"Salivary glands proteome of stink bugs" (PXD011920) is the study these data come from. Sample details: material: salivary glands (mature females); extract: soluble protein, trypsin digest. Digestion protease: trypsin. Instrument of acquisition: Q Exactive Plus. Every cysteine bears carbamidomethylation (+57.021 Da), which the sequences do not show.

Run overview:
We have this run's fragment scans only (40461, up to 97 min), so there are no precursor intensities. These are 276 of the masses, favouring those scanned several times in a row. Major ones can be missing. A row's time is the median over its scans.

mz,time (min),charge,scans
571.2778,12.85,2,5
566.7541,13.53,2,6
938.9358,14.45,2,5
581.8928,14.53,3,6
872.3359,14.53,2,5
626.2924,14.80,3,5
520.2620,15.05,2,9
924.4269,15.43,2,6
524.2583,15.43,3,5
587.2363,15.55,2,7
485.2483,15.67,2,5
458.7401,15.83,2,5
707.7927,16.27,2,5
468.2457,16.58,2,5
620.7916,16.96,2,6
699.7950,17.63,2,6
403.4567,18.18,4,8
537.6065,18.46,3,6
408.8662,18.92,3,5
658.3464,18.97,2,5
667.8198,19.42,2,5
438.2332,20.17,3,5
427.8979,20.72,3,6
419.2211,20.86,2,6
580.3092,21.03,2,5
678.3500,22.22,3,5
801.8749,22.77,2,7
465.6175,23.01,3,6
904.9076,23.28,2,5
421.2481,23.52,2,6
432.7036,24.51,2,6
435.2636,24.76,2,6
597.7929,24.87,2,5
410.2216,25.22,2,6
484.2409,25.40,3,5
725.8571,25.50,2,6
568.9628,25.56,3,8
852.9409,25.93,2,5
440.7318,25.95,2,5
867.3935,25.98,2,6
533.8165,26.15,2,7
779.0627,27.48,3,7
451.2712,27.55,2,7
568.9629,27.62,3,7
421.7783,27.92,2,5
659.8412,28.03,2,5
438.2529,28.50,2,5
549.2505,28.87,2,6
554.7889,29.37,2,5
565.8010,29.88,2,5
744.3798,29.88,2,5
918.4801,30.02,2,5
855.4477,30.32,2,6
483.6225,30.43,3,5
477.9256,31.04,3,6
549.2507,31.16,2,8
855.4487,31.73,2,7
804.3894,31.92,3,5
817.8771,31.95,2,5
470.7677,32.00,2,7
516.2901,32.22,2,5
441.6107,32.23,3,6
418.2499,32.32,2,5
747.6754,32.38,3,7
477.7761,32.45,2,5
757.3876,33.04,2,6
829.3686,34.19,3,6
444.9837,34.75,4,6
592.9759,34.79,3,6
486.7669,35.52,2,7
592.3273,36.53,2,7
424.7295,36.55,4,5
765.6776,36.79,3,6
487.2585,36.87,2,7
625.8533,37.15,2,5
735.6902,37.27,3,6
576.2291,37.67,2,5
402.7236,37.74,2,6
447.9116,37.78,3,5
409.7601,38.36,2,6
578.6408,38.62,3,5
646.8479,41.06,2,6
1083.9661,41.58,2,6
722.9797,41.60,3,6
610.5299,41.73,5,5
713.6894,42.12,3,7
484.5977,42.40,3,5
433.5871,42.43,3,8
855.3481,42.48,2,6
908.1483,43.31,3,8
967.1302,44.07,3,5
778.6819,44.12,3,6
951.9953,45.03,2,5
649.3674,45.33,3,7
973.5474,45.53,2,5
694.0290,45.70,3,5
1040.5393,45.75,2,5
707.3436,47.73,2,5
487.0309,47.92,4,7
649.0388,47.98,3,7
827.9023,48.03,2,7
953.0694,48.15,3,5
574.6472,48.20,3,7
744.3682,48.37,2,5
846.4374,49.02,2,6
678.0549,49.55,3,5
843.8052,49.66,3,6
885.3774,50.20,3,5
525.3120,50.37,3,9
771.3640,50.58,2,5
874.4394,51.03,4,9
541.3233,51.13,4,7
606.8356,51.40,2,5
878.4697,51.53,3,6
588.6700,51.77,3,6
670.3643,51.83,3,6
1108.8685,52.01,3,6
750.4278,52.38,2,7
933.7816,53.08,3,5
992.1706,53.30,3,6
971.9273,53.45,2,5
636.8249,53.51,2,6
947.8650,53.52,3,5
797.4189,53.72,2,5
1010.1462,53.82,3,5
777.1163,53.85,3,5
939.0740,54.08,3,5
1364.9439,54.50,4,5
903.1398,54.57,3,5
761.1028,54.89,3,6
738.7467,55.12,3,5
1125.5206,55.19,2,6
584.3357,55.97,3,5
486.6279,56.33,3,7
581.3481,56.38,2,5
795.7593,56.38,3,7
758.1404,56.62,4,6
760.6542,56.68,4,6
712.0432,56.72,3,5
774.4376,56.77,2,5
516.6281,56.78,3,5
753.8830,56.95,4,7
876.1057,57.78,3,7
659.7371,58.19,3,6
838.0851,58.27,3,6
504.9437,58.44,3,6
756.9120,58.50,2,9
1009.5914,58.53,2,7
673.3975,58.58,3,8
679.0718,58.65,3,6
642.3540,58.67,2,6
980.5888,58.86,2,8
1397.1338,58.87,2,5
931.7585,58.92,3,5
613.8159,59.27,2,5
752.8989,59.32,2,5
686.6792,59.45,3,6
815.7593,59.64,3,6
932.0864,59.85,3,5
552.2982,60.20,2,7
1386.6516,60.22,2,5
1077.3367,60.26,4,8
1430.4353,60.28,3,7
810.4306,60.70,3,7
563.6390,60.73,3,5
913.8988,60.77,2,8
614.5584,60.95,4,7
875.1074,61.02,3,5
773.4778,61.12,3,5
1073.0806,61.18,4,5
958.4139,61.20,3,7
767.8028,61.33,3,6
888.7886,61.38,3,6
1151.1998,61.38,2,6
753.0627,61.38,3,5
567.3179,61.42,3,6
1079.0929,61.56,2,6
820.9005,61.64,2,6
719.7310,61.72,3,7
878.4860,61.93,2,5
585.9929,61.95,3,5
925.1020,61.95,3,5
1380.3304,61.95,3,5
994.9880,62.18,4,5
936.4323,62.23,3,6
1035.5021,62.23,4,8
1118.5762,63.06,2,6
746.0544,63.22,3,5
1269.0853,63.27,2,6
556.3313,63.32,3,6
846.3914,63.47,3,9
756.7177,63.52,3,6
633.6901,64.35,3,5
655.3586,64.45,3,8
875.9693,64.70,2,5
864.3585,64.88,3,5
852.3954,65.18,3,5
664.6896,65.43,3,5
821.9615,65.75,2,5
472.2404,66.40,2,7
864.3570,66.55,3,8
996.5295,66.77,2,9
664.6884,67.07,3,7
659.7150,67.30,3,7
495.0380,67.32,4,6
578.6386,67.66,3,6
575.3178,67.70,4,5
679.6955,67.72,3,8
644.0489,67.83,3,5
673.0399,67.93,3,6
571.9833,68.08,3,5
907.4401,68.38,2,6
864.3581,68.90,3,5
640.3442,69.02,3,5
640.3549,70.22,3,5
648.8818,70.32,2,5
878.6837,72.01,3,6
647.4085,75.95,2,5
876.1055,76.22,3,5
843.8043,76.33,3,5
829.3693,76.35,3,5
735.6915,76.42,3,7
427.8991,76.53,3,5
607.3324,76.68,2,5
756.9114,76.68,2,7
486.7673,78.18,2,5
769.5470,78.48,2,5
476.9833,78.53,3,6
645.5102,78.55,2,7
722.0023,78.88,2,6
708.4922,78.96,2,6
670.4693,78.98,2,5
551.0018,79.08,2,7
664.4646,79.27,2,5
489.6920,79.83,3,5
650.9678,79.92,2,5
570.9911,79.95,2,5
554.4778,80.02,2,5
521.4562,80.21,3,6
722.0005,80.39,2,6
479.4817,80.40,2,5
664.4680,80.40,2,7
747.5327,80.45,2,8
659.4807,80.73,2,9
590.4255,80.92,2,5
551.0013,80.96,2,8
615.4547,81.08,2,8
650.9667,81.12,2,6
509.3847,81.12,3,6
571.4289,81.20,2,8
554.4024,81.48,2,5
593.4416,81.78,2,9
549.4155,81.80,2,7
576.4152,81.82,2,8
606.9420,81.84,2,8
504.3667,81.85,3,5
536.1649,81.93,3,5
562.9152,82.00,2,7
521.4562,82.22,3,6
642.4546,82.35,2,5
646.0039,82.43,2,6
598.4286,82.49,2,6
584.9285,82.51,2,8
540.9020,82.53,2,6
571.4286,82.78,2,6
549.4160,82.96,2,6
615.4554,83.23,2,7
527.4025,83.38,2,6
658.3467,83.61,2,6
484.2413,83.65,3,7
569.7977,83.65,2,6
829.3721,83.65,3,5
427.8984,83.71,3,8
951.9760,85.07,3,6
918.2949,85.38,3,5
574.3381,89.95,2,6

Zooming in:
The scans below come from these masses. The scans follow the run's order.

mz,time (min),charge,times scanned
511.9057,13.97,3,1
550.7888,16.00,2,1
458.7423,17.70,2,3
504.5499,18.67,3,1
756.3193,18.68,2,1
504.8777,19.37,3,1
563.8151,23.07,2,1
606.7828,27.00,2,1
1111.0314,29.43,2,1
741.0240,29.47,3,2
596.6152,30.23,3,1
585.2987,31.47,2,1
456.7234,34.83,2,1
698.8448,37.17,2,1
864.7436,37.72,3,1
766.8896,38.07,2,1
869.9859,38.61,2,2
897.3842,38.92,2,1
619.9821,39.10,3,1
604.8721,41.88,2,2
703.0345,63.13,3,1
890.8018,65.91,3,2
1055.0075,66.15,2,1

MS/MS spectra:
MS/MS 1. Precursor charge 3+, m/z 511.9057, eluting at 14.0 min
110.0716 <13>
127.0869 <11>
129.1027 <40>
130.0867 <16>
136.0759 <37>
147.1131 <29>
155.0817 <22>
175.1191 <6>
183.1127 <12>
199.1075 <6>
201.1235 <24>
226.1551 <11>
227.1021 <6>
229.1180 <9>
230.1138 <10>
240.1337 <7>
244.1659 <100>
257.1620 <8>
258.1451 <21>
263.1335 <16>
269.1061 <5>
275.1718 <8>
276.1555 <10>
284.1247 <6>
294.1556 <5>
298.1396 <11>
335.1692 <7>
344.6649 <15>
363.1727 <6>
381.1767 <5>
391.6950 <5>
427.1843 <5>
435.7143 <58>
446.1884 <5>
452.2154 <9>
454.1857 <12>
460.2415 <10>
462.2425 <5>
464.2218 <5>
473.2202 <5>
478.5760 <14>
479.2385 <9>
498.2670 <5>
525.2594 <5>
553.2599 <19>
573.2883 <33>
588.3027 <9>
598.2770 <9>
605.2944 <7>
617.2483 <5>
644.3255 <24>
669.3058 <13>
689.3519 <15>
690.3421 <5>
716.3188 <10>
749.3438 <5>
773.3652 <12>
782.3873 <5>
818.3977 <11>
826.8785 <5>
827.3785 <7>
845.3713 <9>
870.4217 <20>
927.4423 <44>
Annotated peaks: [(110.0716, "Imm-H"), (129.1027, "a2"), (130.0867, "y1-NH3"), (136.0759, "Imm-Y"), (147.1131, "y1"), (226.1551, "y2-H2O"), (244.1659, "y2"), (294.1556, "b3"), (446.1884, "internal-TQTD"), (454.1857, "b4"), (460.2415, "y4"), (525.2594, "a5"), (553.2599, "b5"), (588.3027, "y5"), (689.3519, "y6"), (716.3188, "b6"), (818.3977, "y7"), (845.3713, "b7")]
Match: VGHCVYETQTDPK
Assignment confidence: 99%

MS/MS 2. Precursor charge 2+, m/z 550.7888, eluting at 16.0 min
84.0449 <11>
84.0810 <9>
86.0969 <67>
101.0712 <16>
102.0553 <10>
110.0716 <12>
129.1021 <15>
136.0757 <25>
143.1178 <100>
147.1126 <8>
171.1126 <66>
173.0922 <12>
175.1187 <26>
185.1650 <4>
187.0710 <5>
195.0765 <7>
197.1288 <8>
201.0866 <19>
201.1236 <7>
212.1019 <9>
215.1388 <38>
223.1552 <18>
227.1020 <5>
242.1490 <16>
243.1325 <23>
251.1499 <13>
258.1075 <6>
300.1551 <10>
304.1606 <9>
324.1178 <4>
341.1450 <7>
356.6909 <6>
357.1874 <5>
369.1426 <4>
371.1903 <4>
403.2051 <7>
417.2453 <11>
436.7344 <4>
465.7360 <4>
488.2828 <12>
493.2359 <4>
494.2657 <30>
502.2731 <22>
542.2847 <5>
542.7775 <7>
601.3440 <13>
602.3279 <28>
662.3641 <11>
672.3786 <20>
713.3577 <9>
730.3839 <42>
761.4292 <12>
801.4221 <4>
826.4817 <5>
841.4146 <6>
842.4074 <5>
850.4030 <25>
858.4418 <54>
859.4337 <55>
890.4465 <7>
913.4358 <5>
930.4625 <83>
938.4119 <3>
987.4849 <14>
Annotated peaks: [(84.0449, "Imm-E-H2O"), (86.0969, "Imm-L/I"), (101.0712, "Imm-Q"), (102.0553, "Imm-E"), (143.1178, "a2"), (171.1126, "b2"), (173.0922, "internal-AE-CO"), (175.1187, "y1"), (201.0866, "internal-AE"), (215.1388, "internal-LE-CO"), (242.1490, "b3"), (243.1325, "internal-LE"), (258.1075, "internal-EQ"), (300.1551, "internal-VAE"), (304.1606, "y2"), (356.6909, "y6-H2O(2+)"), (371.1903, "b4"), (417.2453, "y3"), (465.7360, "y8(2+)"), (488.2828, "y4"), (602.3279, "y5"), (713.3577, "y6-NH3"), (730.3839, "y6"), (841.4146, "y7-H2O"), (842.4074, "y7-NH3"), (859.4337, "y7"), (913.4358, "y8-NH3"), (930.4625, "y8")]
Match: AVAEQNALER
Assignment confidence: 99%

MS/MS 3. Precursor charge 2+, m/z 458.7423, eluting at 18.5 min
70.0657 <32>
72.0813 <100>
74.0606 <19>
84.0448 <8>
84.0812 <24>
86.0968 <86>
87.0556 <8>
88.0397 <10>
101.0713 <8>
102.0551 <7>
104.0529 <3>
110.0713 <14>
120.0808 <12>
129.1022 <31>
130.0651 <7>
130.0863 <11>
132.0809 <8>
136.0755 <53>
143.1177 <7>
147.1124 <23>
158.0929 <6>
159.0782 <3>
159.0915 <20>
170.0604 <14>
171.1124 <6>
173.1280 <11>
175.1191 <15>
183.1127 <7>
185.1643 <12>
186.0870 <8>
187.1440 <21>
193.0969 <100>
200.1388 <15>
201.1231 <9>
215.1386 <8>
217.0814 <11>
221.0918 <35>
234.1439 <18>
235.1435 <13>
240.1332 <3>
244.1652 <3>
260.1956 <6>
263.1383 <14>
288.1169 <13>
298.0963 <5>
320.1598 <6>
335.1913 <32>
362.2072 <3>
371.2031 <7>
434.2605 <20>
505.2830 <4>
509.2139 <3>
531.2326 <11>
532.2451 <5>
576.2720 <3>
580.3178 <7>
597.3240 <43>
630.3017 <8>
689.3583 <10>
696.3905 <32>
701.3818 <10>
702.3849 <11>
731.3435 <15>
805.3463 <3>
Annotated peaks: [(72.0813, "Imm-V"), (74.0606, "Imm-T"), (84.0812, "Imm-K-NH3"), (129.1022, "y1-H2O"), (130.0863, "y1-NH3"), (136.0755, "Imm-Y"), (147.1124, "y1"), (173.1280, "internal-VT-CO"), (183.1127, "internal-VT-H2O"), (193.0969, "a2"), (201.1231, "internal-VT"), (221.0918, "b2"), (234.1439, "y2"), (235.1435, "internal-YV-CO"), (263.1383, "internal-YV"), (320.1598, "b3"), (335.1913, "y3"), (362.2072, "internal-VYV"), (434.2605, "y4"), (597.3240, "y5"), (696.3905, "y6")]
Match: GYVYVTSK
Assignment confidence: 95%

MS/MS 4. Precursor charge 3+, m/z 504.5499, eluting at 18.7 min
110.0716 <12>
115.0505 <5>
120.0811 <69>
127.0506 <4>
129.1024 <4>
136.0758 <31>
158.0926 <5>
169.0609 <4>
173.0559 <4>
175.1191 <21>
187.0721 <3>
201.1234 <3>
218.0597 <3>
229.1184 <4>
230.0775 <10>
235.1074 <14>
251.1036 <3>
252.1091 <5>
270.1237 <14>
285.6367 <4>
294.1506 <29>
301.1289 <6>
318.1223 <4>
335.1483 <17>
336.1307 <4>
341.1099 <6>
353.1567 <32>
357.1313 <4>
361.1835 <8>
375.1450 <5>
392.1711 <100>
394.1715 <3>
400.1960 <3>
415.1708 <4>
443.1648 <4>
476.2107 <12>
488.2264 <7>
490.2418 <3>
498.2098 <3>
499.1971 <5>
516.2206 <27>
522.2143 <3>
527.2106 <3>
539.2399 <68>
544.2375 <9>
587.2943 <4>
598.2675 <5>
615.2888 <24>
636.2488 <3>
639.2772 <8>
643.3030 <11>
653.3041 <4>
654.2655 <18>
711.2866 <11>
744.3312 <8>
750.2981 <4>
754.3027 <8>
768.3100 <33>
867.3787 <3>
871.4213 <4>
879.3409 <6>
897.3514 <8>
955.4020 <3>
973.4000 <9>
Annotated peaks: [(110.0716, "Imm-H"), (115.0505, "internal-GG"), (120.0811, "Imm-F"), (136.0758, "Imm-Y"), (158.0926, "y1-NH3"), (169.0609, "internal-EG-H2O"), (173.0559, "internal-GD"), (175.1191, "y1"), (187.0721, "internal-EG"), (201.1234, "internal-VE-CO"), (218.0597, "internal-GC"), (229.1184, "internal-VE"), (230.0775, "internal-GGD"), (252.1091, "internal-NH"), (270.1237, "y4(2+)"), (301.1289, "internal-HY"), (318.1223, "y2-NH3"), (335.1483, "y2"), (336.1307, "b3-NH3"), (353.1567, "b3"), (375.1450, "y3-NH3"), (392.1711, "y3"), (400.1960, "internal-HYV"), (415.1708, "internal-NHY"), (488.2264, "a4"), (498.2098, "b4-H2O"), (499.1971, "b4-NH3"), (516.2206, "b4"), (522.2143, "y4-NH3"), (539.2399, "y4"), (587.2943, "a5"), (598.2675, "b5-NH3"), (615.2888, "b5"), (654.2655, "y5"), (711.2866, "y6"), (744.3312, "b6"), (750.2981, "y7-H2O"), (768.3100, "y7"), (879.3409, "y8-H2O"), (897.3514, "y8"), (973.4000, "b9")]
Match: TNHYVEGGDFGCR
Assignment confidence: 99%
Apparently also in the isolation window: KGDNEVIDYNGER/3 at m/z 503.57, with y3 361.1835, b5 544.2375, b6 643.3030, b8 871.4213

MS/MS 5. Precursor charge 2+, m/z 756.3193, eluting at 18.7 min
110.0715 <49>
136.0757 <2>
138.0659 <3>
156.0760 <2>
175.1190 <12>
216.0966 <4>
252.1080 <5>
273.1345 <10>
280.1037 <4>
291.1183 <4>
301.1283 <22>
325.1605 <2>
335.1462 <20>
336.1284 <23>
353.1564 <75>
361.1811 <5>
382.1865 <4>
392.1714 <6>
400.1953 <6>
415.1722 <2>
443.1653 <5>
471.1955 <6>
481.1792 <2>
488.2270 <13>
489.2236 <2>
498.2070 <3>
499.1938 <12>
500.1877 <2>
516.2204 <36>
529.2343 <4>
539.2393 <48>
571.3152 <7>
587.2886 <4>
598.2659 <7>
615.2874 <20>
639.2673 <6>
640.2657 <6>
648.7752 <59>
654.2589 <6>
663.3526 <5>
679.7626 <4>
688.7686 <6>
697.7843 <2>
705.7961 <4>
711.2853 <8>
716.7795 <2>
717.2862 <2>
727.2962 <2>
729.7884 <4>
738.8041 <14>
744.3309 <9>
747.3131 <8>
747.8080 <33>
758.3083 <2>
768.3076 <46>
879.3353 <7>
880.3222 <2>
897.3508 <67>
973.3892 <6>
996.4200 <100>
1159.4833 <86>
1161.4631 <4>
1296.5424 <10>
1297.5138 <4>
The same neutral mass as scan 4, at another charge and at about the same time. Shared peaks include that scan's b6, y1, y2, y3, y4, y6, y7 and y8.
Annotated peaks: [(110.0715, "Imm-H"), (136.0757, "Imm-Y"), (175.1190, "y1"), (216.0966, "b2"), (252.1080, "internal-NH"), (273.1345, "internal-HY-CO"), (301.1283, "internal-HY"), (325.1605, "a3"), (335.1462, "y2"), (336.1284, "b3-NH3"), (353.1564, "b3"), (392.1714, "y3"), (400.1953, "internal-HYV"), (415.1722, "internal-NHY"), (488.2270, "a4"), (498.2070, "b4-H2O"), (499.1938, "b4-NH3"), (516.2204, "b4"), (539.2393, "y4"), (598.2659, "b5-NH3"), (615.2874, "b5"), (640.2657, "y11-NH3(2+)"), (648.7752, "y11(2+)"), (705.7961, "y12(2+)"), (711.2853, "y6"), (744.3309, "b6"), (747.3131, "prec-H2O(2+)"), (747.8080, "prec-NH3(2+)"), (768.3076, "y7"), (879.3353, "y8-H2O"), (880.3222, "y8-NH3"), (897.3508, "y8"), (996.4200, "y9"), (1159.4833, "y10"), (1296.5424, "y11")]
Match: TNHYVEGGDFGCR
Assignment confidence: 99%

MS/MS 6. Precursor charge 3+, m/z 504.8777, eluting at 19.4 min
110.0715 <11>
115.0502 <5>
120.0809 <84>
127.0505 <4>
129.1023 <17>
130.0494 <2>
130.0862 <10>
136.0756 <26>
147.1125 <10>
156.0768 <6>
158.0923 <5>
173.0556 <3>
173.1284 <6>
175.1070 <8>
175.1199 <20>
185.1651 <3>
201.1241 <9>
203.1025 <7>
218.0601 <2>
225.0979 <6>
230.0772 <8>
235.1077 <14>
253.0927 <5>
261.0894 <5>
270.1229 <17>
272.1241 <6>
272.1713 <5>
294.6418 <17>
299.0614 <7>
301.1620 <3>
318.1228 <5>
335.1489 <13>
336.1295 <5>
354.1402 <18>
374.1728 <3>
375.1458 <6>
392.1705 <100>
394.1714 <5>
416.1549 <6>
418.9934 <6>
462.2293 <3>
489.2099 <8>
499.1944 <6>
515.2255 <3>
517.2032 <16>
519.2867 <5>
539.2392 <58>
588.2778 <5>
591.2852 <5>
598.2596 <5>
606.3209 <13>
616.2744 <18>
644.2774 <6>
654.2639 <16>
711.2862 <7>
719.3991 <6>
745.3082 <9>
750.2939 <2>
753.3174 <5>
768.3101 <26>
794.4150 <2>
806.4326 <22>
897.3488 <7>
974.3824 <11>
Compared with scan 4, the neutral mass is about 0.98 Da heavier. The peaks in common include that scan's y2, y3, y4, y4(2+), y5, y6, y7 and y8. Shifted by that mass: scan 4's b3 to 354.1402, b4 to 517.2032, b5 to 616.2744, b6 to 745.3082, b9 to 974.3824.
Annotated peaks: [(110.0715, "Imm-H"), (115.0502, "internal-GG"), (120.0809, "Imm-F"), (136.0756, "Imm-Y"), (158.0923, "y1-NH3"), (173.0556, "internal-GD"), (175.1199, "y1"), (218.0601, "internal-GC"), (225.0979, "internal-N[Deamidated]H-CO"), (230.0772, "internal-GGD"), (253.0927, "internal-N[Deamidated]H"), (270.1229, "y4(2+)"), (318.1228, "y2-NH3"), (335.1489, "y2"), (336.1295, "b3-H2O"), (354.1402, "b3"), (375.1458, "y3-NH3"), (392.1705, "y3"), (416.1549, "internal-N[Deamidated]HY"), (489.2099, "a4"), (515.2255, "internal-N[Deamidated]HYV"), (517.2032, "b4"), (539.2392, "y4"), (588.2778, "a5"), (598.2596, "b5-H2O"), (616.2744, "b5"), (654.2639, "y5"), (711.2862, "y6"), (745.3082, "b6"), (750.2939, "y7-H2O"), (768.3101, "y7"), (897.3488, "y8"), (974.3824, "b9")]
Match: TN[Deamidated]HYVEGGDFGCR
Assignment confidence: 95%

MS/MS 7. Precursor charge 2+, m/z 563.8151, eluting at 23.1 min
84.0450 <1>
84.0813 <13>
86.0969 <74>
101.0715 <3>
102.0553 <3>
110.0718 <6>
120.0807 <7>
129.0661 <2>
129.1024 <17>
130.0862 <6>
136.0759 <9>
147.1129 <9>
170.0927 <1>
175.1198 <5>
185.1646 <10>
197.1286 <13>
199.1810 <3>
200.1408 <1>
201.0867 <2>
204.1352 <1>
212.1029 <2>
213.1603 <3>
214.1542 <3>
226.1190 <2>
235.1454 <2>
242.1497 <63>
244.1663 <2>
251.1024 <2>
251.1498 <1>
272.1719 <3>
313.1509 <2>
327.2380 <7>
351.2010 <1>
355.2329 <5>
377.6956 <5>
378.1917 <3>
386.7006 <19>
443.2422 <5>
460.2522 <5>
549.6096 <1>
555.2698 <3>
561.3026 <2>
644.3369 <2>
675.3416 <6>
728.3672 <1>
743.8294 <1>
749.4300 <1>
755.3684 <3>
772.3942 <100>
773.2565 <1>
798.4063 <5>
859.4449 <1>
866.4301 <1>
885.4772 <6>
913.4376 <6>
Annotated peaks: [(86.0969, "Imm-L/I"), (101.0715, "a2"), (129.0661, "b2"), (175.1198, "y1"), (212.1029, "internal-PN"), (214.1542, "a3"), (242.1497, "b3"), (313.1509, "internal-PNT"), (327.2380, "a4"), (355.2329, "b4"), (377.6956, "y7-H2O(2+)"), (378.1917, "y7-NH3(2+)"), (386.7006, "y7(2+)"), (443.2422, "y8(2+)"), (460.2522, "y4"), (561.3026, "y5"), (675.3416, "y6"), (755.3684, "y7-NH3"), (772.3942, "y7"), (885.4772, "y8")]
Match: GALLPNTPTSR
Assignment confidence: 99%

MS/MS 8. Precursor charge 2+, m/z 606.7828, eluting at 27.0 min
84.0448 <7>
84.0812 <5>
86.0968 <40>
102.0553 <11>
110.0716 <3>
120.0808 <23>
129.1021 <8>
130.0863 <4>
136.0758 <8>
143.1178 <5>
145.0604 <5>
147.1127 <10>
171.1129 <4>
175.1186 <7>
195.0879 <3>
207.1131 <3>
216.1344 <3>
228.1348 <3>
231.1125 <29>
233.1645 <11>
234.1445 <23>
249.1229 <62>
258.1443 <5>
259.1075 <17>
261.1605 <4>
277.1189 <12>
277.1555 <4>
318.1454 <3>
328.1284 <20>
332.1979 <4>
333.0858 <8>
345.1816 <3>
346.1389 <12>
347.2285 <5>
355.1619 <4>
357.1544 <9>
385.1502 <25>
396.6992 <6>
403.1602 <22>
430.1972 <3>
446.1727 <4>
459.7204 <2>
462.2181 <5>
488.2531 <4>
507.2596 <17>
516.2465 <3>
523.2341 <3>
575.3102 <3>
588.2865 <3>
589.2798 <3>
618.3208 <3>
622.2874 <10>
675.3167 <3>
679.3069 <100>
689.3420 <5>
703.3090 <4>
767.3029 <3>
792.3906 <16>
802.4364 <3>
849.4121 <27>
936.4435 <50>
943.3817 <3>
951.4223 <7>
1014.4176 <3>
Annotated peaks: [(84.0448, "Imm-E-H2O"), (84.0812, "Imm-K-NH3"), (86.0968, "Imm-L/I"), (102.0553, "a1"), (120.0808, "Imm-F"), (129.1021, "y1-H2O"), (130.0863, "y1-NH3"), (143.1178, "internal-GL-CO"), (145.0604, "internal-SG"), (147.1127, "y1"), (171.1129, "internal-GL"), (216.1344, "y2-H2O"), (228.1348, "internal-GLG"), (234.1445, "y2"), (249.1229, "a2"), (258.1443, "internal-SGL"), (259.1075, "b2-H2O"), (277.1189, "b2"), (333.0858, "internal-GN[Deamidated]C"), (346.1389, "b3-H2O"), (347.2285, "y3"), (396.6992, "y7(2+)"), (403.1602, "b4-H2O"), (446.1727, "internal-LGN[Deamidated]C"), (459.7204, "y9-H2O(2+)"), (507.2596, "y4"), (516.2465, "b5-H2O"), (622.2874, "y5"), (679.3069, "y6"), (792.3906, "y7"), (849.4121, "y8"), (936.4435, "y9")]
Match: EFSGLGN[Deamidated]CISK
Assignment confidence: 99%

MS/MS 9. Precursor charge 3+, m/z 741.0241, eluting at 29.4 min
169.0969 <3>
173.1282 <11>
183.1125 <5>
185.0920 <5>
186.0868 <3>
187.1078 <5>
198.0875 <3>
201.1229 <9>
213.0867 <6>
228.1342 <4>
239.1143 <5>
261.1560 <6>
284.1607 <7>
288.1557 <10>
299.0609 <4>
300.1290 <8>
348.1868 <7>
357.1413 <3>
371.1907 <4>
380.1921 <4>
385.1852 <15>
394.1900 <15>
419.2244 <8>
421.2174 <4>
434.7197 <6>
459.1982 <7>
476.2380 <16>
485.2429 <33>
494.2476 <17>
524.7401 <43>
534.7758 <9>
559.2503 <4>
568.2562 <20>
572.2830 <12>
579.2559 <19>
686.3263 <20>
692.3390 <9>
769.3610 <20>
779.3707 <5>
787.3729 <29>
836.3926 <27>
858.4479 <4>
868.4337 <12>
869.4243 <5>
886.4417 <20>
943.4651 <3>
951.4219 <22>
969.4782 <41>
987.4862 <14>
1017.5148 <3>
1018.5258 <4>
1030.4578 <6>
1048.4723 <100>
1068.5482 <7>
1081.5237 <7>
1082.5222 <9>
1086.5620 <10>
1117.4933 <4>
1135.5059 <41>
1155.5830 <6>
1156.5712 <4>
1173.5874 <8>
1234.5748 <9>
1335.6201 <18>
Annotated peaks: [(173.1282, "internal-TV-CO"), (183.1125, "internal-TV-H2O"), (185.0920, "internal-SP"), (187.1078, "y2-NH3"), (201.1229, "internal-TV"), (213.0867, "internal-PD"), (228.1342, "internal-LN"), (239.1143, "b2"), (261.1560, "y3"), (284.1607, "internal-VSP"), (288.1557, "internal-TVS"), (348.1868, "y4"), (357.1413, "internal-SPDG"), (385.1852, "b7-H2O(2+)"), (394.1900, "b7(2+)"), (419.2244, "y5"), (434.7197, "b8-H2O(2+)"), (459.1982, "b4"), (485.2429, "b9-H2O(2+)"), (494.2476, "b9(2+)"), (524.7401, "y11(2+)"), (534.7758, "b10-H2O(2+)"), (559.2503, "y12-H2O(2+)"), (568.2562, "y12(2+)"), (572.2830, "b5"), (579.2559, "y6"), (686.3263, "b6"), (692.3390, "y7"), (769.3610, "b7-H2O"), (779.3707, "y8"), (787.3729, "b7"), (836.3926, "y9"), (858.4479, "a8"), (868.4337, "b8-H2O"), (886.4417, "b8"), (951.4219, "y10"), (969.4782, "b9-H2O"), (987.4862, "b9"), (1030.4578, "y11-H2O"), (1048.4723, "y11"), (1068.5482, "b10-H2O"), (1086.5620, "b10"), (1117.4933, "y12-H2O"), (1135.5059, "y12"), (1155.5830, "b11-H2O"), (1156.5712, "b11-NH3"), (1173.5874, "b11"), (1234.5748, "y13"), (1335.6201, "y14")]
Match: HTGYLNTVTVSPDGSLCASGGK
Assignment confidence: 99%

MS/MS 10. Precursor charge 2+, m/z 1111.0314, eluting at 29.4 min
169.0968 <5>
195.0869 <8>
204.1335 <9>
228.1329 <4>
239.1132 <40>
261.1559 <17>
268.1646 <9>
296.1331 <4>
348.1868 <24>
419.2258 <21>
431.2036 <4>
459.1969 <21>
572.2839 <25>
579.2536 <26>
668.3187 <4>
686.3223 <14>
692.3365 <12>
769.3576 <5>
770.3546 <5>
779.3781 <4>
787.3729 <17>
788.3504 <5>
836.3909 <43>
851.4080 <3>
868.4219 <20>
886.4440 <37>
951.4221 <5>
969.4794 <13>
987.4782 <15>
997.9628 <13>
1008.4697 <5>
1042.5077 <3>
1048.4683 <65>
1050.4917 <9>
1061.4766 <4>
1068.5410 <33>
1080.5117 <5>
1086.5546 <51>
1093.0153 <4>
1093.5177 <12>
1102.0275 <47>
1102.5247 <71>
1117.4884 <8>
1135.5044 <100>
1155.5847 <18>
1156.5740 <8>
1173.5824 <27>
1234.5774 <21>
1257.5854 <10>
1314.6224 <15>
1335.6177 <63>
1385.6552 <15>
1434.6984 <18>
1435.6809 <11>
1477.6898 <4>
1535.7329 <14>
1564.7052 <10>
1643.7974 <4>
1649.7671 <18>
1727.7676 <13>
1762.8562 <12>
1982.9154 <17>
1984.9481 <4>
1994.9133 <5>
The same neutral mass as scan 9, in a different charge state and at about the same time. Shared peaks include that scan's y7, y8, y9, y10, y11, y12, y13 and y14.
Annotated peaks: [(204.1335, "y2"), (228.1329, "internal-LN"), (239.1132, "b2"), (261.1559, "y3"), (296.1331, "b3"), (348.1868, "y4"), (419.2258, "y5"), (431.2036, "a4"), (459.1969, "b4"), (572.2839, "b5"), (579.2536, "y6"), (668.3187, "y14(2+)"), (686.3223, "b6"), (692.3365, "y7"), (769.3576, "b7-H2O"), (770.3546, "b7-NH3"), (779.3781, "y8"), (787.3729, "b7"), (836.3909, "y9"), (868.4219, "b8-H2O"), (886.4440, "b8"), (951.4221, "y10"), (969.4794, "b9-H2O"), (987.4782, "b9"), (1042.5077, "y21(2+)"), (1048.4683, "y11"), (1068.5410, "b10-H2O"), (1086.5546, "b10"), (1102.0275, "prec-H2O(2+)"), (1102.5247, "prec-NH3(2+)"), (1117.4884, "y12-H2O"), (1135.5044, "y12"), (1155.5847, "b11-H2O"), (1156.5740, "b11-NH3"), (1173.5824, "b11"), (1234.5774, "y13"), (1335.6177, "y14"), (1385.6552, "b13"), (1434.6984, "y15"), (1535.7329, "y16"), (1649.7671, "y17"), (1762.8562, "y18"), (1982.9154, "y20")]
Match: HTGYLNTVTVSPDGSLCASGGK
Assignment confidence: 99%

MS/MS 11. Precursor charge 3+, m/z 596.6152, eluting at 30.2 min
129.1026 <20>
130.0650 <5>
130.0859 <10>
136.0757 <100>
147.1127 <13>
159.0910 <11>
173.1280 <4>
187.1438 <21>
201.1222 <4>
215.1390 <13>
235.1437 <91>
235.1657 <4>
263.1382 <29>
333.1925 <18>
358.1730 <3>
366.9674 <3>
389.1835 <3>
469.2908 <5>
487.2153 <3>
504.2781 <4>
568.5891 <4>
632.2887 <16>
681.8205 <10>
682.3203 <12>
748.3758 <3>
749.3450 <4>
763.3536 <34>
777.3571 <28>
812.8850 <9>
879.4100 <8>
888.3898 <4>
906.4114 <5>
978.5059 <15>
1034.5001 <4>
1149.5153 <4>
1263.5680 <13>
Annotated peaks: [(129.1026, "y1-H2O"), (130.0859, "y1-NH3"), (136.0757, "Imm-Y"), (147.1127, "y1"), (159.0910, "Imm-W"), (235.1437, "a2"), (263.1382, "b2"), (333.1925, "y2"), (358.1730, "internal-NDK"), (389.1835, "y6(2+)"), (487.2153, "internal-NDKE"), (632.2887, "y10(2+)"), (681.8205, "y11(2+)"), (682.3203, "y11(2+) M+1"), (763.3536, "y12(2+)"), (777.3571, "y6"), (812.8850, "y13(2+)"), (888.3898, "y7-H2O"), (906.4114, "y7"), (1034.5001, "y8"), (1149.5153, "y9"), (1263.5680, "y10")]
Match: YVYVNDKEPSMEWK
Assignment confidence: 99%

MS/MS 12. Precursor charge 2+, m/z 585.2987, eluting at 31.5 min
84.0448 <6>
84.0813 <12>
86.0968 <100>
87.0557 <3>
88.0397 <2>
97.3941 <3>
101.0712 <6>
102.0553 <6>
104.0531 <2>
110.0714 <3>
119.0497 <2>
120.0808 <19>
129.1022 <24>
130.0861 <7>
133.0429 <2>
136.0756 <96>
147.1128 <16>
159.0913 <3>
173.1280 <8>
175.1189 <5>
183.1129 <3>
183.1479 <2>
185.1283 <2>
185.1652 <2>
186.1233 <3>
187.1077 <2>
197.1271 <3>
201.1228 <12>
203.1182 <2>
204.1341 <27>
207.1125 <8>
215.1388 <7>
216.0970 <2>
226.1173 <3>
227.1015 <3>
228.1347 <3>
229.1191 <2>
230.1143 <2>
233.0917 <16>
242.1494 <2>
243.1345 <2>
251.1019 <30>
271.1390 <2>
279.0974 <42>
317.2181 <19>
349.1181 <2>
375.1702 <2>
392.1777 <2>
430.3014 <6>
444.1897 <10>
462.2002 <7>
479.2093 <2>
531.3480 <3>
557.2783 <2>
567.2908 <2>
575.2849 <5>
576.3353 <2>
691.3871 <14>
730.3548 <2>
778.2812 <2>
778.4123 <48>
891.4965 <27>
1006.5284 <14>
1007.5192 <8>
Annotated peaks: none
Match: unknown

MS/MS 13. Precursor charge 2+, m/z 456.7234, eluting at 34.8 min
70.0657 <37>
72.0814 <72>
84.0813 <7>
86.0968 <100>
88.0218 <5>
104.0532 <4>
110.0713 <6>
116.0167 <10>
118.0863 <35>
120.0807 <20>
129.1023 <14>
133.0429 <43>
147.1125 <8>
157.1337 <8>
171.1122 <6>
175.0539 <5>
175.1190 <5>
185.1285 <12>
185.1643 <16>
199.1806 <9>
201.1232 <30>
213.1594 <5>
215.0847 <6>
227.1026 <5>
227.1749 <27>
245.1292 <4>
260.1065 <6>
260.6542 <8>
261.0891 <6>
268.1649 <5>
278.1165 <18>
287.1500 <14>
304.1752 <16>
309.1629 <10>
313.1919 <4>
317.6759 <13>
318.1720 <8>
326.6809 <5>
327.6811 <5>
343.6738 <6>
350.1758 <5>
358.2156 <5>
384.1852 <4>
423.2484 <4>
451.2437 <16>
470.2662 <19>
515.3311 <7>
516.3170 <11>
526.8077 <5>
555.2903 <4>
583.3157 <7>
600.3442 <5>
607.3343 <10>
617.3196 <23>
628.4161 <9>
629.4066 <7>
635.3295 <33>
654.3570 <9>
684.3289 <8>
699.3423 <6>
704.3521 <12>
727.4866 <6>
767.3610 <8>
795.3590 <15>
Annotated peaks: [(70.0657, "Imm-P"), (72.0814, "Imm-V"), (118.0863, "y1"), (120.0807, "Imm-F"), (133.0429, "Imm-C(cam)"), (260.1065, "y2-H2O"), (278.1165, "y2"), (287.1500, "b2-NH3"), (304.1752, "b2"), (309.1629, "b5-H2O(2+)"), (318.1720, "b5(2+)"), (423.2484, "a3"), (451.2437, "b3"), (607.3343, "a5"), (617.3196, "b5-H2O"), (635.3295, "b5"), (767.3610, "a6"), (795.3590, "b6")]
Match: FRFPSCV
Assignment confidence: 90%

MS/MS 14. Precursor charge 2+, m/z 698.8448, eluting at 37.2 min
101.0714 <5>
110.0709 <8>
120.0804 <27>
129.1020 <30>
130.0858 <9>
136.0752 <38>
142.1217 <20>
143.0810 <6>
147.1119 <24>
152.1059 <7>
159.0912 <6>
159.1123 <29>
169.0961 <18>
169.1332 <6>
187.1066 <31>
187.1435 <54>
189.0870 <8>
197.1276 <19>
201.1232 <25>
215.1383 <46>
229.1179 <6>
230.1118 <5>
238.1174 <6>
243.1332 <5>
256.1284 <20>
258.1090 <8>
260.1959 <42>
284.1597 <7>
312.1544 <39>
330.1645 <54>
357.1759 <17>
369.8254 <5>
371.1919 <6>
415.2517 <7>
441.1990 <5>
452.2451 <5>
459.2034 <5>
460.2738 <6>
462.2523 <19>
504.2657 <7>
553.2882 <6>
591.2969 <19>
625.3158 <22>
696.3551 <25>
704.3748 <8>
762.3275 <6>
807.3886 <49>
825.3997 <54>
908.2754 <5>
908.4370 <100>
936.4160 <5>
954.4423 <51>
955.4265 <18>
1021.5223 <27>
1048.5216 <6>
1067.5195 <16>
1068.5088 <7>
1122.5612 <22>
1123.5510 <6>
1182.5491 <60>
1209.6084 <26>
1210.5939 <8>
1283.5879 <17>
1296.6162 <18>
Annotated peaks: [(129.1020, "y1-H2O"), (130.0858, "y1-NH3"), (136.0752, "Imm-Y"), (147.1119, "y1"), (187.1435, "a2"), (197.1276, "b2-H2O"), (201.1232, "internal-DL-CO"), (215.1383, "b2"), (229.1179, "internal-DL"), (243.1332, "internal-LE"), (260.1959, "y2"), (312.1544, "b3-H2O"), (330.1645, "b3"), (459.2034, "internal-TDLE"), (696.3551, "y6"), (807.3886, "y7-H2O"), (825.3997, "y7"), (936.4160, "y8-H2O"), (954.4423, "y8"), (1067.5195, "y9"), (1182.5491, "y10"), (1283.5879, "y11")]
Match: LTDLEESYADLK
Assignment confidence: 99%

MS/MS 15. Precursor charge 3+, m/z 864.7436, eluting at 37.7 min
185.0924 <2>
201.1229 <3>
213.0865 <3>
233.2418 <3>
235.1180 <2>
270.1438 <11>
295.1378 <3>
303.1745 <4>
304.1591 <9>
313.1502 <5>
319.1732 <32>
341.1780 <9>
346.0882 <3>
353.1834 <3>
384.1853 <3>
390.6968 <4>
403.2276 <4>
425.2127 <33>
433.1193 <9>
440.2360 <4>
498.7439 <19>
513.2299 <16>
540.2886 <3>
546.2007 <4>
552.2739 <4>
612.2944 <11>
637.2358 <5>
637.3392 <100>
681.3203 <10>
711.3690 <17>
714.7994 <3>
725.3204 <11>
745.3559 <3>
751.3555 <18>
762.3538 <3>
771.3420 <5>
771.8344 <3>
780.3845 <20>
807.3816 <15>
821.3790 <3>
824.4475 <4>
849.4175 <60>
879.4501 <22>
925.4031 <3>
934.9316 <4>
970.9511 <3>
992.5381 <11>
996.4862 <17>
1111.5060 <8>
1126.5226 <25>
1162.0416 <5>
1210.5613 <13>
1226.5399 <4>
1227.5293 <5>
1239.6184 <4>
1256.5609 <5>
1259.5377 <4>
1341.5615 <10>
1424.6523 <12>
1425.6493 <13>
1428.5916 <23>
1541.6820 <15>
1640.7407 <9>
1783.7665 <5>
Annotated peaks: [(185.0924, "internal-PS"), (201.1229, "internal-LS"), (213.0865, "internal-PD"), (235.1180, "internal-PH"), (270.1438, "b3"), (295.1378, "internal-PSQ-H2O"), (304.1591, "y2"), (313.1502, "internal-PSQ"), (319.1732, "y5(2+)"), (341.1780, "b4"), (346.0882, "internal-DDD"), (384.1853, "internal-APSQ"), (403.2276, "y3"), (425.2127, "y7(2+)"), (433.1193, "internal-SDDD"), (498.7439, "y8(2+)"), (513.2299, "internal-PSQAE"), (540.2886, "y4"), (552.2739, "internal-PAPSQA"), (612.2944, "internal-PSQAEV"), (637.3392, "y5"), (714.7994, "y12(2+)"), (771.3420, "y13(2+)"), (807.3816, "y22(3+)"), (849.4175, "y7"), (934.9316, "y16(2+)"), (996.4862, "y8"), (1111.5060, "y9"), (1126.5226, "y20(2+)"), (1162.0416, "y21(2+)"), (1210.5613, "y22(2+)"), (1226.5399, "y10"), (1341.5615, "y11"), (1428.5916, "y12"), (1541.6820, "y13"), (1640.7407, "y14")]
Match: TAPAPSQAEVVLSDDDFPDPHVER
Assignment confidence: 99%

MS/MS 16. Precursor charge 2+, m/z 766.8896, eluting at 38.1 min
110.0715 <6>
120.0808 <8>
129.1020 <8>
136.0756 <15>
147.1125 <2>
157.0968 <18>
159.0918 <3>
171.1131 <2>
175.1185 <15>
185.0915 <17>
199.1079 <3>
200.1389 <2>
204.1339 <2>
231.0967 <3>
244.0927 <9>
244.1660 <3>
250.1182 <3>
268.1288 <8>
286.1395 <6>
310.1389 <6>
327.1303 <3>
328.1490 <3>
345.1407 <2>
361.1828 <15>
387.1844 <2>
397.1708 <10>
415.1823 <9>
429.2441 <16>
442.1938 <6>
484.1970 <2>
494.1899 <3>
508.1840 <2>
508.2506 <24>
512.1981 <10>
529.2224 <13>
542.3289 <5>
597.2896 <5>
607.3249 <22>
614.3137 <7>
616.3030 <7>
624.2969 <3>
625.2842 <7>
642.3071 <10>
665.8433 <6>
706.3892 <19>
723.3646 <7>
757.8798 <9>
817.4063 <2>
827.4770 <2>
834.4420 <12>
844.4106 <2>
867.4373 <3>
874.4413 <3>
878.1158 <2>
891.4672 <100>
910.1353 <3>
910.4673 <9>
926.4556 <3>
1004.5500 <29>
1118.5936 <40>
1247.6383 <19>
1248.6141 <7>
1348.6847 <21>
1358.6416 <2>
Annotated peaks: [(120.0808, "Imm-F"), (157.0968, "a2"), (171.1131, "internal-LG"), (175.1185, "y1"), (185.0915, "b2"), (199.1079, "internal-PT"), (231.0967, "internal-TE"), (244.0927, "internal-EN"), (268.1288, "b3-H2O"), (286.1395, "b3"), (310.1389, "internal-PTE-H2O"), (327.1303, "internal-TEN-H2O"), (328.1490, "internal-PTE"), (345.1407, "internal-TEN"), (361.1828, "y3"), (387.1844, "a4"), (397.1708, "b4-H2O"), (415.1823, "b4"), (442.1938, "internal-PTEN"), (508.2506, "y4"), (512.1981, "b5-NH3"), (529.2224, "b5"), (607.3249, "y5"), (614.3137, "a6"), (624.2969, "b6-H2O"), (625.2842, "b6-NH3"), (642.3071, "b6"), (665.8433, "y12-H2O(2+)"), (706.3892, "y6"), (723.3646, "y13(2+)"), (757.8798, "prec-H2O(2+)"), (834.4420, "y7"), (874.4413, "y8-NH3"), (891.4672, "y8"), (926.4556, "b9"), (1004.5500, "y9"), (1118.5936, "y10"), (1247.6383, "y11"), (1348.6847, "y12")]
Match: SPTENLGQVVFGER
Assignment confidence: 99%

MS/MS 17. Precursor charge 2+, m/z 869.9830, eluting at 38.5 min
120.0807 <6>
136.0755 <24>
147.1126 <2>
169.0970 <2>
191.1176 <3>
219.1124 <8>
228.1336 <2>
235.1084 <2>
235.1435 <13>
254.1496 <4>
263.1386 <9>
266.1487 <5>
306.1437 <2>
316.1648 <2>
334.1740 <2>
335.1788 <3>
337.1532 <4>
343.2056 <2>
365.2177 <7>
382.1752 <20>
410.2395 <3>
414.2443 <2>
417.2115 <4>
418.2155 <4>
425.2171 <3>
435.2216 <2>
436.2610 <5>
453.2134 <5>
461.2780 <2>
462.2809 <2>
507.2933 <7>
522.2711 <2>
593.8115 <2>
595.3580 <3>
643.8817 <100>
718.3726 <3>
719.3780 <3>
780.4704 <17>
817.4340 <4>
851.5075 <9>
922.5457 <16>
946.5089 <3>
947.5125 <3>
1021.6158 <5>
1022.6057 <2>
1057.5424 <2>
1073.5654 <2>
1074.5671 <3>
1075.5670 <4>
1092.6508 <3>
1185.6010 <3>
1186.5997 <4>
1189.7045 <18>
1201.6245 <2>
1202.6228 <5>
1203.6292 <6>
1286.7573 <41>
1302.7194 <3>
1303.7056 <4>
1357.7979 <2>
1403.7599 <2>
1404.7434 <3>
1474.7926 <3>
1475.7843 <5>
Annotated peaks: [(120.0807, "Imm-F"), (136.0755, "Imm-Y"), (169.0970, "internal-AP"), (191.1176, "internal-AF-CO"), (219.1124, "internal-AF"), (235.1084, "b2"), (266.1487, "internal-APP"), (316.1648, "internal-FAP"), (343.2056, "y3"), (365.2177, "internal-PPAV"), (382.1752, "b3"), (410.2395, "internal-PAVAA"), (414.2443, "y4"), (425.2171, "a4"), (453.2134, "b4"), (507.2933, "internal-PPAVAA"), (595.3580, "y13(2+)"), (643.8817, "y14(2+)"), (780.4704, "y8"), (851.5075, "y9"), (922.5457, "y10"), (1021.6158, "y11"), (1092.6508, "y12"), (1189.7045, "y13"), (1286.7573, "y14"), (1357.7979, "y15")]
Match: YAFAPPAVAAPVVAAPAR
Assignment confidence: 75%

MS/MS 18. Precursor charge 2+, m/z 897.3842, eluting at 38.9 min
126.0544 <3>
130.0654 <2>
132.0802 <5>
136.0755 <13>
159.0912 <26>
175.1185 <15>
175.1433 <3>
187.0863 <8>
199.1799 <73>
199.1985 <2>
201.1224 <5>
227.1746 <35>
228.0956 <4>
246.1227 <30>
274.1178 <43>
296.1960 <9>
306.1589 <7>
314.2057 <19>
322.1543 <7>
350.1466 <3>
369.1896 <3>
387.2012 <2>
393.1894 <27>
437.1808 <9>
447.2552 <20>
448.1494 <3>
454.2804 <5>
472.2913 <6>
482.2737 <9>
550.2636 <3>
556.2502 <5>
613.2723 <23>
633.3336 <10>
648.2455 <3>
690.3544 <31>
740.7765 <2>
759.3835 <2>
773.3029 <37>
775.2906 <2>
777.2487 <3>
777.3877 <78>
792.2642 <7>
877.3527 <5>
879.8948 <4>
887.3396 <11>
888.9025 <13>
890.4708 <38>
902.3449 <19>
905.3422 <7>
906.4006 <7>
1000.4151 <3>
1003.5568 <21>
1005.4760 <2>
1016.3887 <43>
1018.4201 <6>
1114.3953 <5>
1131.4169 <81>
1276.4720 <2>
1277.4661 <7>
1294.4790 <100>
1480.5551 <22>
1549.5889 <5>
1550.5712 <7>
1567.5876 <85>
Annotated peaks: [(136.0755, "Imm-Y"), (159.0912, "Imm-W"), (175.1185, "y1"), (199.1799, "a2"), (201.1224, "internal-IS"), (227.1746, "b2"), (246.1227, "internal-SW-CO"), (274.1178, "internal-SW"), (296.1960, "b3-H2O"), (306.1589, "y2"), (314.2057, "b3"), (322.1543, "internal-WY-CO"), (350.1466, "internal-WY"), (369.1896, "internal-ISW-H2O"), (387.2012, "internal-ISW"), (393.1894, "y3"), (437.1808, "internal-SWY"), (482.2737, "b4-H2O"), (550.2636, "internal-ISWY"), (556.2502, "y4"), (613.2723, "y5"), (740.7765, "y11(2+)"), (773.3029, "y6"), (775.2906, "y12-H2O(2+)"), (902.3449, "y7"), (1016.3887, "y8"), (1114.3953, "y9-NH3"), (1131.4169, "y9"), (1276.4720, "y10-H2O"), (1294.4790, "y10"), (1480.5551, "y11"), (1549.5889, "y12-H2O"), (1550.5712, "y12-NH3"), (1567.5876, "y12")]
Match: LISWYDNECGYSMR
Assignment confidence: 99%

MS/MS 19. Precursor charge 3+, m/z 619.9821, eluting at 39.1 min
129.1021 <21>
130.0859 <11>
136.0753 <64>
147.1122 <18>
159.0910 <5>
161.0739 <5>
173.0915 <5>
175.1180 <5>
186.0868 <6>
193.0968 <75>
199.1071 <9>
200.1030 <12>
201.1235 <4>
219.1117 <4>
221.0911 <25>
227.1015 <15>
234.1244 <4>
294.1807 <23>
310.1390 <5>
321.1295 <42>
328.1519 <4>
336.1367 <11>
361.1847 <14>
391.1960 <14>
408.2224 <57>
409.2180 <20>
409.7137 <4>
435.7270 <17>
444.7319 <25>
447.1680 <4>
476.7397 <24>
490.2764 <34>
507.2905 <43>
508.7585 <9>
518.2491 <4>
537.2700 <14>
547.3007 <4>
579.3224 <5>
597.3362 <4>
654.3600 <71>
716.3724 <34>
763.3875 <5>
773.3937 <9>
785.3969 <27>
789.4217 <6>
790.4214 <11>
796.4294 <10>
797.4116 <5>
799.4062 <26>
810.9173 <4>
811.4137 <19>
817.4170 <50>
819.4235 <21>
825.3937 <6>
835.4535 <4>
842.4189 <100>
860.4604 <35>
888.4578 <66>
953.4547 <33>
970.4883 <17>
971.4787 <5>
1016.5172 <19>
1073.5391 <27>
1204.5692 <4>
Annotated peaks: [(129.1021, "y1-H2O"), (130.0859, "y1-NH3"), (136.0753, "Imm-Y"), (147.1122, "y1"), (173.0915, "internal-TA"), (186.0868, "internal-QG"), (193.0968, "a2"), (199.1071, "internal-PE-CO"), (200.1030, "internal-AQ"), (221.0911, "b2"), (227.1015, "internal-PE"), (294.1807, "y2"), (310.1390, "internal-PET-H2O"), (328.1519, "internal-PET"), (336.1367, "internal-GMF"), (361.1847, "internal-FVN"), (391.1960, "y3-NH3"), (408.2224, "y3"), (409.2180, "b7(2+)"), (435.7270, "b8-H2O(2+)"), (444.7319, "b8(2+)"), (490.2764, "b4"), (507.2905, "y4"), (508.7585, "b9(2+)"), (537.2700, "b10(2+)"), (654.3600, "y5"), (716.3724, "b6"), (785.3969, "y6"), (789.4217, "a7"), (799.4062, "b7-H2O"), (810.9173, "y14-NH3(2+)"), (817.4170, "b7"), (819.4235, "y14(2+)"), (825.3937, "y7-NH3"), (842.4189, "y7"), (860.4604, "a8"), (888.4578, "b8"), (953.4547, "y8-NH3"), (970.4883, "y8"), (1016.5172, "b9"), (1073.5391, "b10"), (1204.5692, "b11")]
Match: GYLRPETAQGMFVNFK
Assignment confidence: 99%

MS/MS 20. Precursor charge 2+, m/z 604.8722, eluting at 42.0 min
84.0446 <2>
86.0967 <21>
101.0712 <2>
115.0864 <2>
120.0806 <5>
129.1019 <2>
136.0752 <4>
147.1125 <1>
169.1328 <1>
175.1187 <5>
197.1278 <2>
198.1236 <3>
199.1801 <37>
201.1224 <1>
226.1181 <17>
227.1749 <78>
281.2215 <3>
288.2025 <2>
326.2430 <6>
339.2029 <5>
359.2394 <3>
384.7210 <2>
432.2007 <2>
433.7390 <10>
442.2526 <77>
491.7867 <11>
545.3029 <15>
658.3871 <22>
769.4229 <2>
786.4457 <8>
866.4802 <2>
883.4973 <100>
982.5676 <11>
Annotated peaks: [(84.0446, "Imm-E-H2O"), (86.0967, "Imm-L/I"), (101.0712, "Imm-Q"), (169.1328, "internal-VP-CO"), (175.1187, "y1"), (197.1278, "internal-VP"), (198.1236, "internal-PQ-CO"), (199.1801, "a2"), (226.1181, "internal-PQ"), (227.1749, "b2"), (288.2025, "y2"), (326.2430, "b3"), (339.2029, "internal-PQL"), (359.2394, "y3"), (384.7210, "y7-H2O(2+)"), (433.7390, "y8-NH3(2+)"), (442.2526, "y8(2+)"), (491.7867, "y9(2+)"), (545.3029, "y5"), (658.3871, "y6"), (769.4229, "y7-NH3"), (786.4457, "y7"), (883.4973, "y8"), (982.5676, "y9")]
Match: LLVPQLGEAIR
Assignment confidence: 99%

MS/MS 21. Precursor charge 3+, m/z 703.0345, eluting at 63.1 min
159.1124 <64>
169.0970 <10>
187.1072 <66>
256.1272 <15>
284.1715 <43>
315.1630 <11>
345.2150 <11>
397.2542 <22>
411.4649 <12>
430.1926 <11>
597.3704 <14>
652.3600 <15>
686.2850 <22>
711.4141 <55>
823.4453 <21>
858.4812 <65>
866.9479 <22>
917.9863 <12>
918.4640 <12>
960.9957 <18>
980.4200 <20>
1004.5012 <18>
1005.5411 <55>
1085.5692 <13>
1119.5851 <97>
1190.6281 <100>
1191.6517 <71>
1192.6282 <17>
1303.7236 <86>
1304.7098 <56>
Annotated peaks: [(159.1124, "a2"), (169.0970, "b2-H2O"), (187.1072, "b2"), (256.1272, "b3-H2O"), (284.1715, "y2"), (315.1630, "internal-NSL"), (397.2542, "y3"), (597.3704, "y5"), (652.3600, "y11(2+)"), (711.4141, "y6"), (823.4453, "y15(2+)"), (858.4812, "y7"), (866.9479, "y16(2+)"), (960.9957, "y18(2+)"), (1004.5012, "y19(2+)"), (1005.5411, "y8"), (1119.5851, "y9"), (1190.6281, "y10"), (1303.7236, "y11")]
Match: VSSTSGEGVLANFFNSLLHK
Assignment confidence: 99%

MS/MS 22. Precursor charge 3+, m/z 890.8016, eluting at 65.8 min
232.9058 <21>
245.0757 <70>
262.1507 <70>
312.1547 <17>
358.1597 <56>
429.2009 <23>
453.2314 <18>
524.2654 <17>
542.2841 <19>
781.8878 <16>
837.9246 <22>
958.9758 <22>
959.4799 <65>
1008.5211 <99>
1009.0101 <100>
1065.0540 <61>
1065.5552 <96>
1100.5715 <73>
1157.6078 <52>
Annotated peaks: [(245.0757, "b2"), (262.1507, "y2"), (358.1597, "b3"), (453.2314, "b4-H2O"), (524.2654, "b5-H2O"), (542.2841, "b5"), (837.9246, "y14(2+)"), (958.9758, "y16(2+)"), (1008.5211, "y17(2+)"), (1065.0540, "y18(2+)"), (1065.5552, "y18(2+) M+1"), (1100.5715, "y19(2+)")]
Match: EDILAIVNQLNELTKDELEIDSR
Assignment confidence: 90%

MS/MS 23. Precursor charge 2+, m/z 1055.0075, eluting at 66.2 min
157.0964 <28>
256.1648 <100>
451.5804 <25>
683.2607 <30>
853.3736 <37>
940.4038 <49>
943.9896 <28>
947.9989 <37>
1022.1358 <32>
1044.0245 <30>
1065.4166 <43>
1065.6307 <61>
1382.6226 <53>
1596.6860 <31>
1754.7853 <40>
Annotated peaks: [(157.0964, "b2"), (256.1648, "b3"), (683.2607, "y5"), (853.3736, "y7"), (940.4038, "y8"), (1754.7853, "y16")]
Match: GVVVATDVDEALSAVDMMMR
Assignment confidence: 90%

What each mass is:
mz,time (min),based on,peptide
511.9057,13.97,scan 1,VGHCVYETQTDPK
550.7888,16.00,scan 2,AVAEQNALER
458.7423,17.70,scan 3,GYVYVTSK
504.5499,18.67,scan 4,TNHYVEGGDFGCR
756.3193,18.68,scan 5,TNHYVEGGDFGCR
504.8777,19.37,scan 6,TN[Deamidated]HYVEGGDFGCR
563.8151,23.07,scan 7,GALLPNTPTSR
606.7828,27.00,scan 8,EFSGLGN[Deamidated]CISK
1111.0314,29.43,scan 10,HTGYLNTVTVSPDGSLCASGGK
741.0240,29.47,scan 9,HTGYLNTVTVSPDGSLCASGGK
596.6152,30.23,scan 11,YVYVNDKEPSMEWK
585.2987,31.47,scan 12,unlabelled
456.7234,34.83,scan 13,FRFPSCV
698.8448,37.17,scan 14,LTDLEESYADLK
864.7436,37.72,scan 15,TAPAPSQAEVVLSDDDFPDPHVER
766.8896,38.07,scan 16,SPTENLGQVVFGER
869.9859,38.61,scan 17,YAFAPPAVAAPVVAAPAR (uncertain)
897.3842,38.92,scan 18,LISWYDNECGYSMR
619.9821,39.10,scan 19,GYLRPETAQGMFVNFK
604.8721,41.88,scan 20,LLVPQLGEAIR
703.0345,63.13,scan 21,VSSTSGEGVLANFFNSLLHK
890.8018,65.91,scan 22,EDILAIVNQLNELTKDELEIDSR
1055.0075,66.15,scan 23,GVVVATDVDEALSAVDMMMR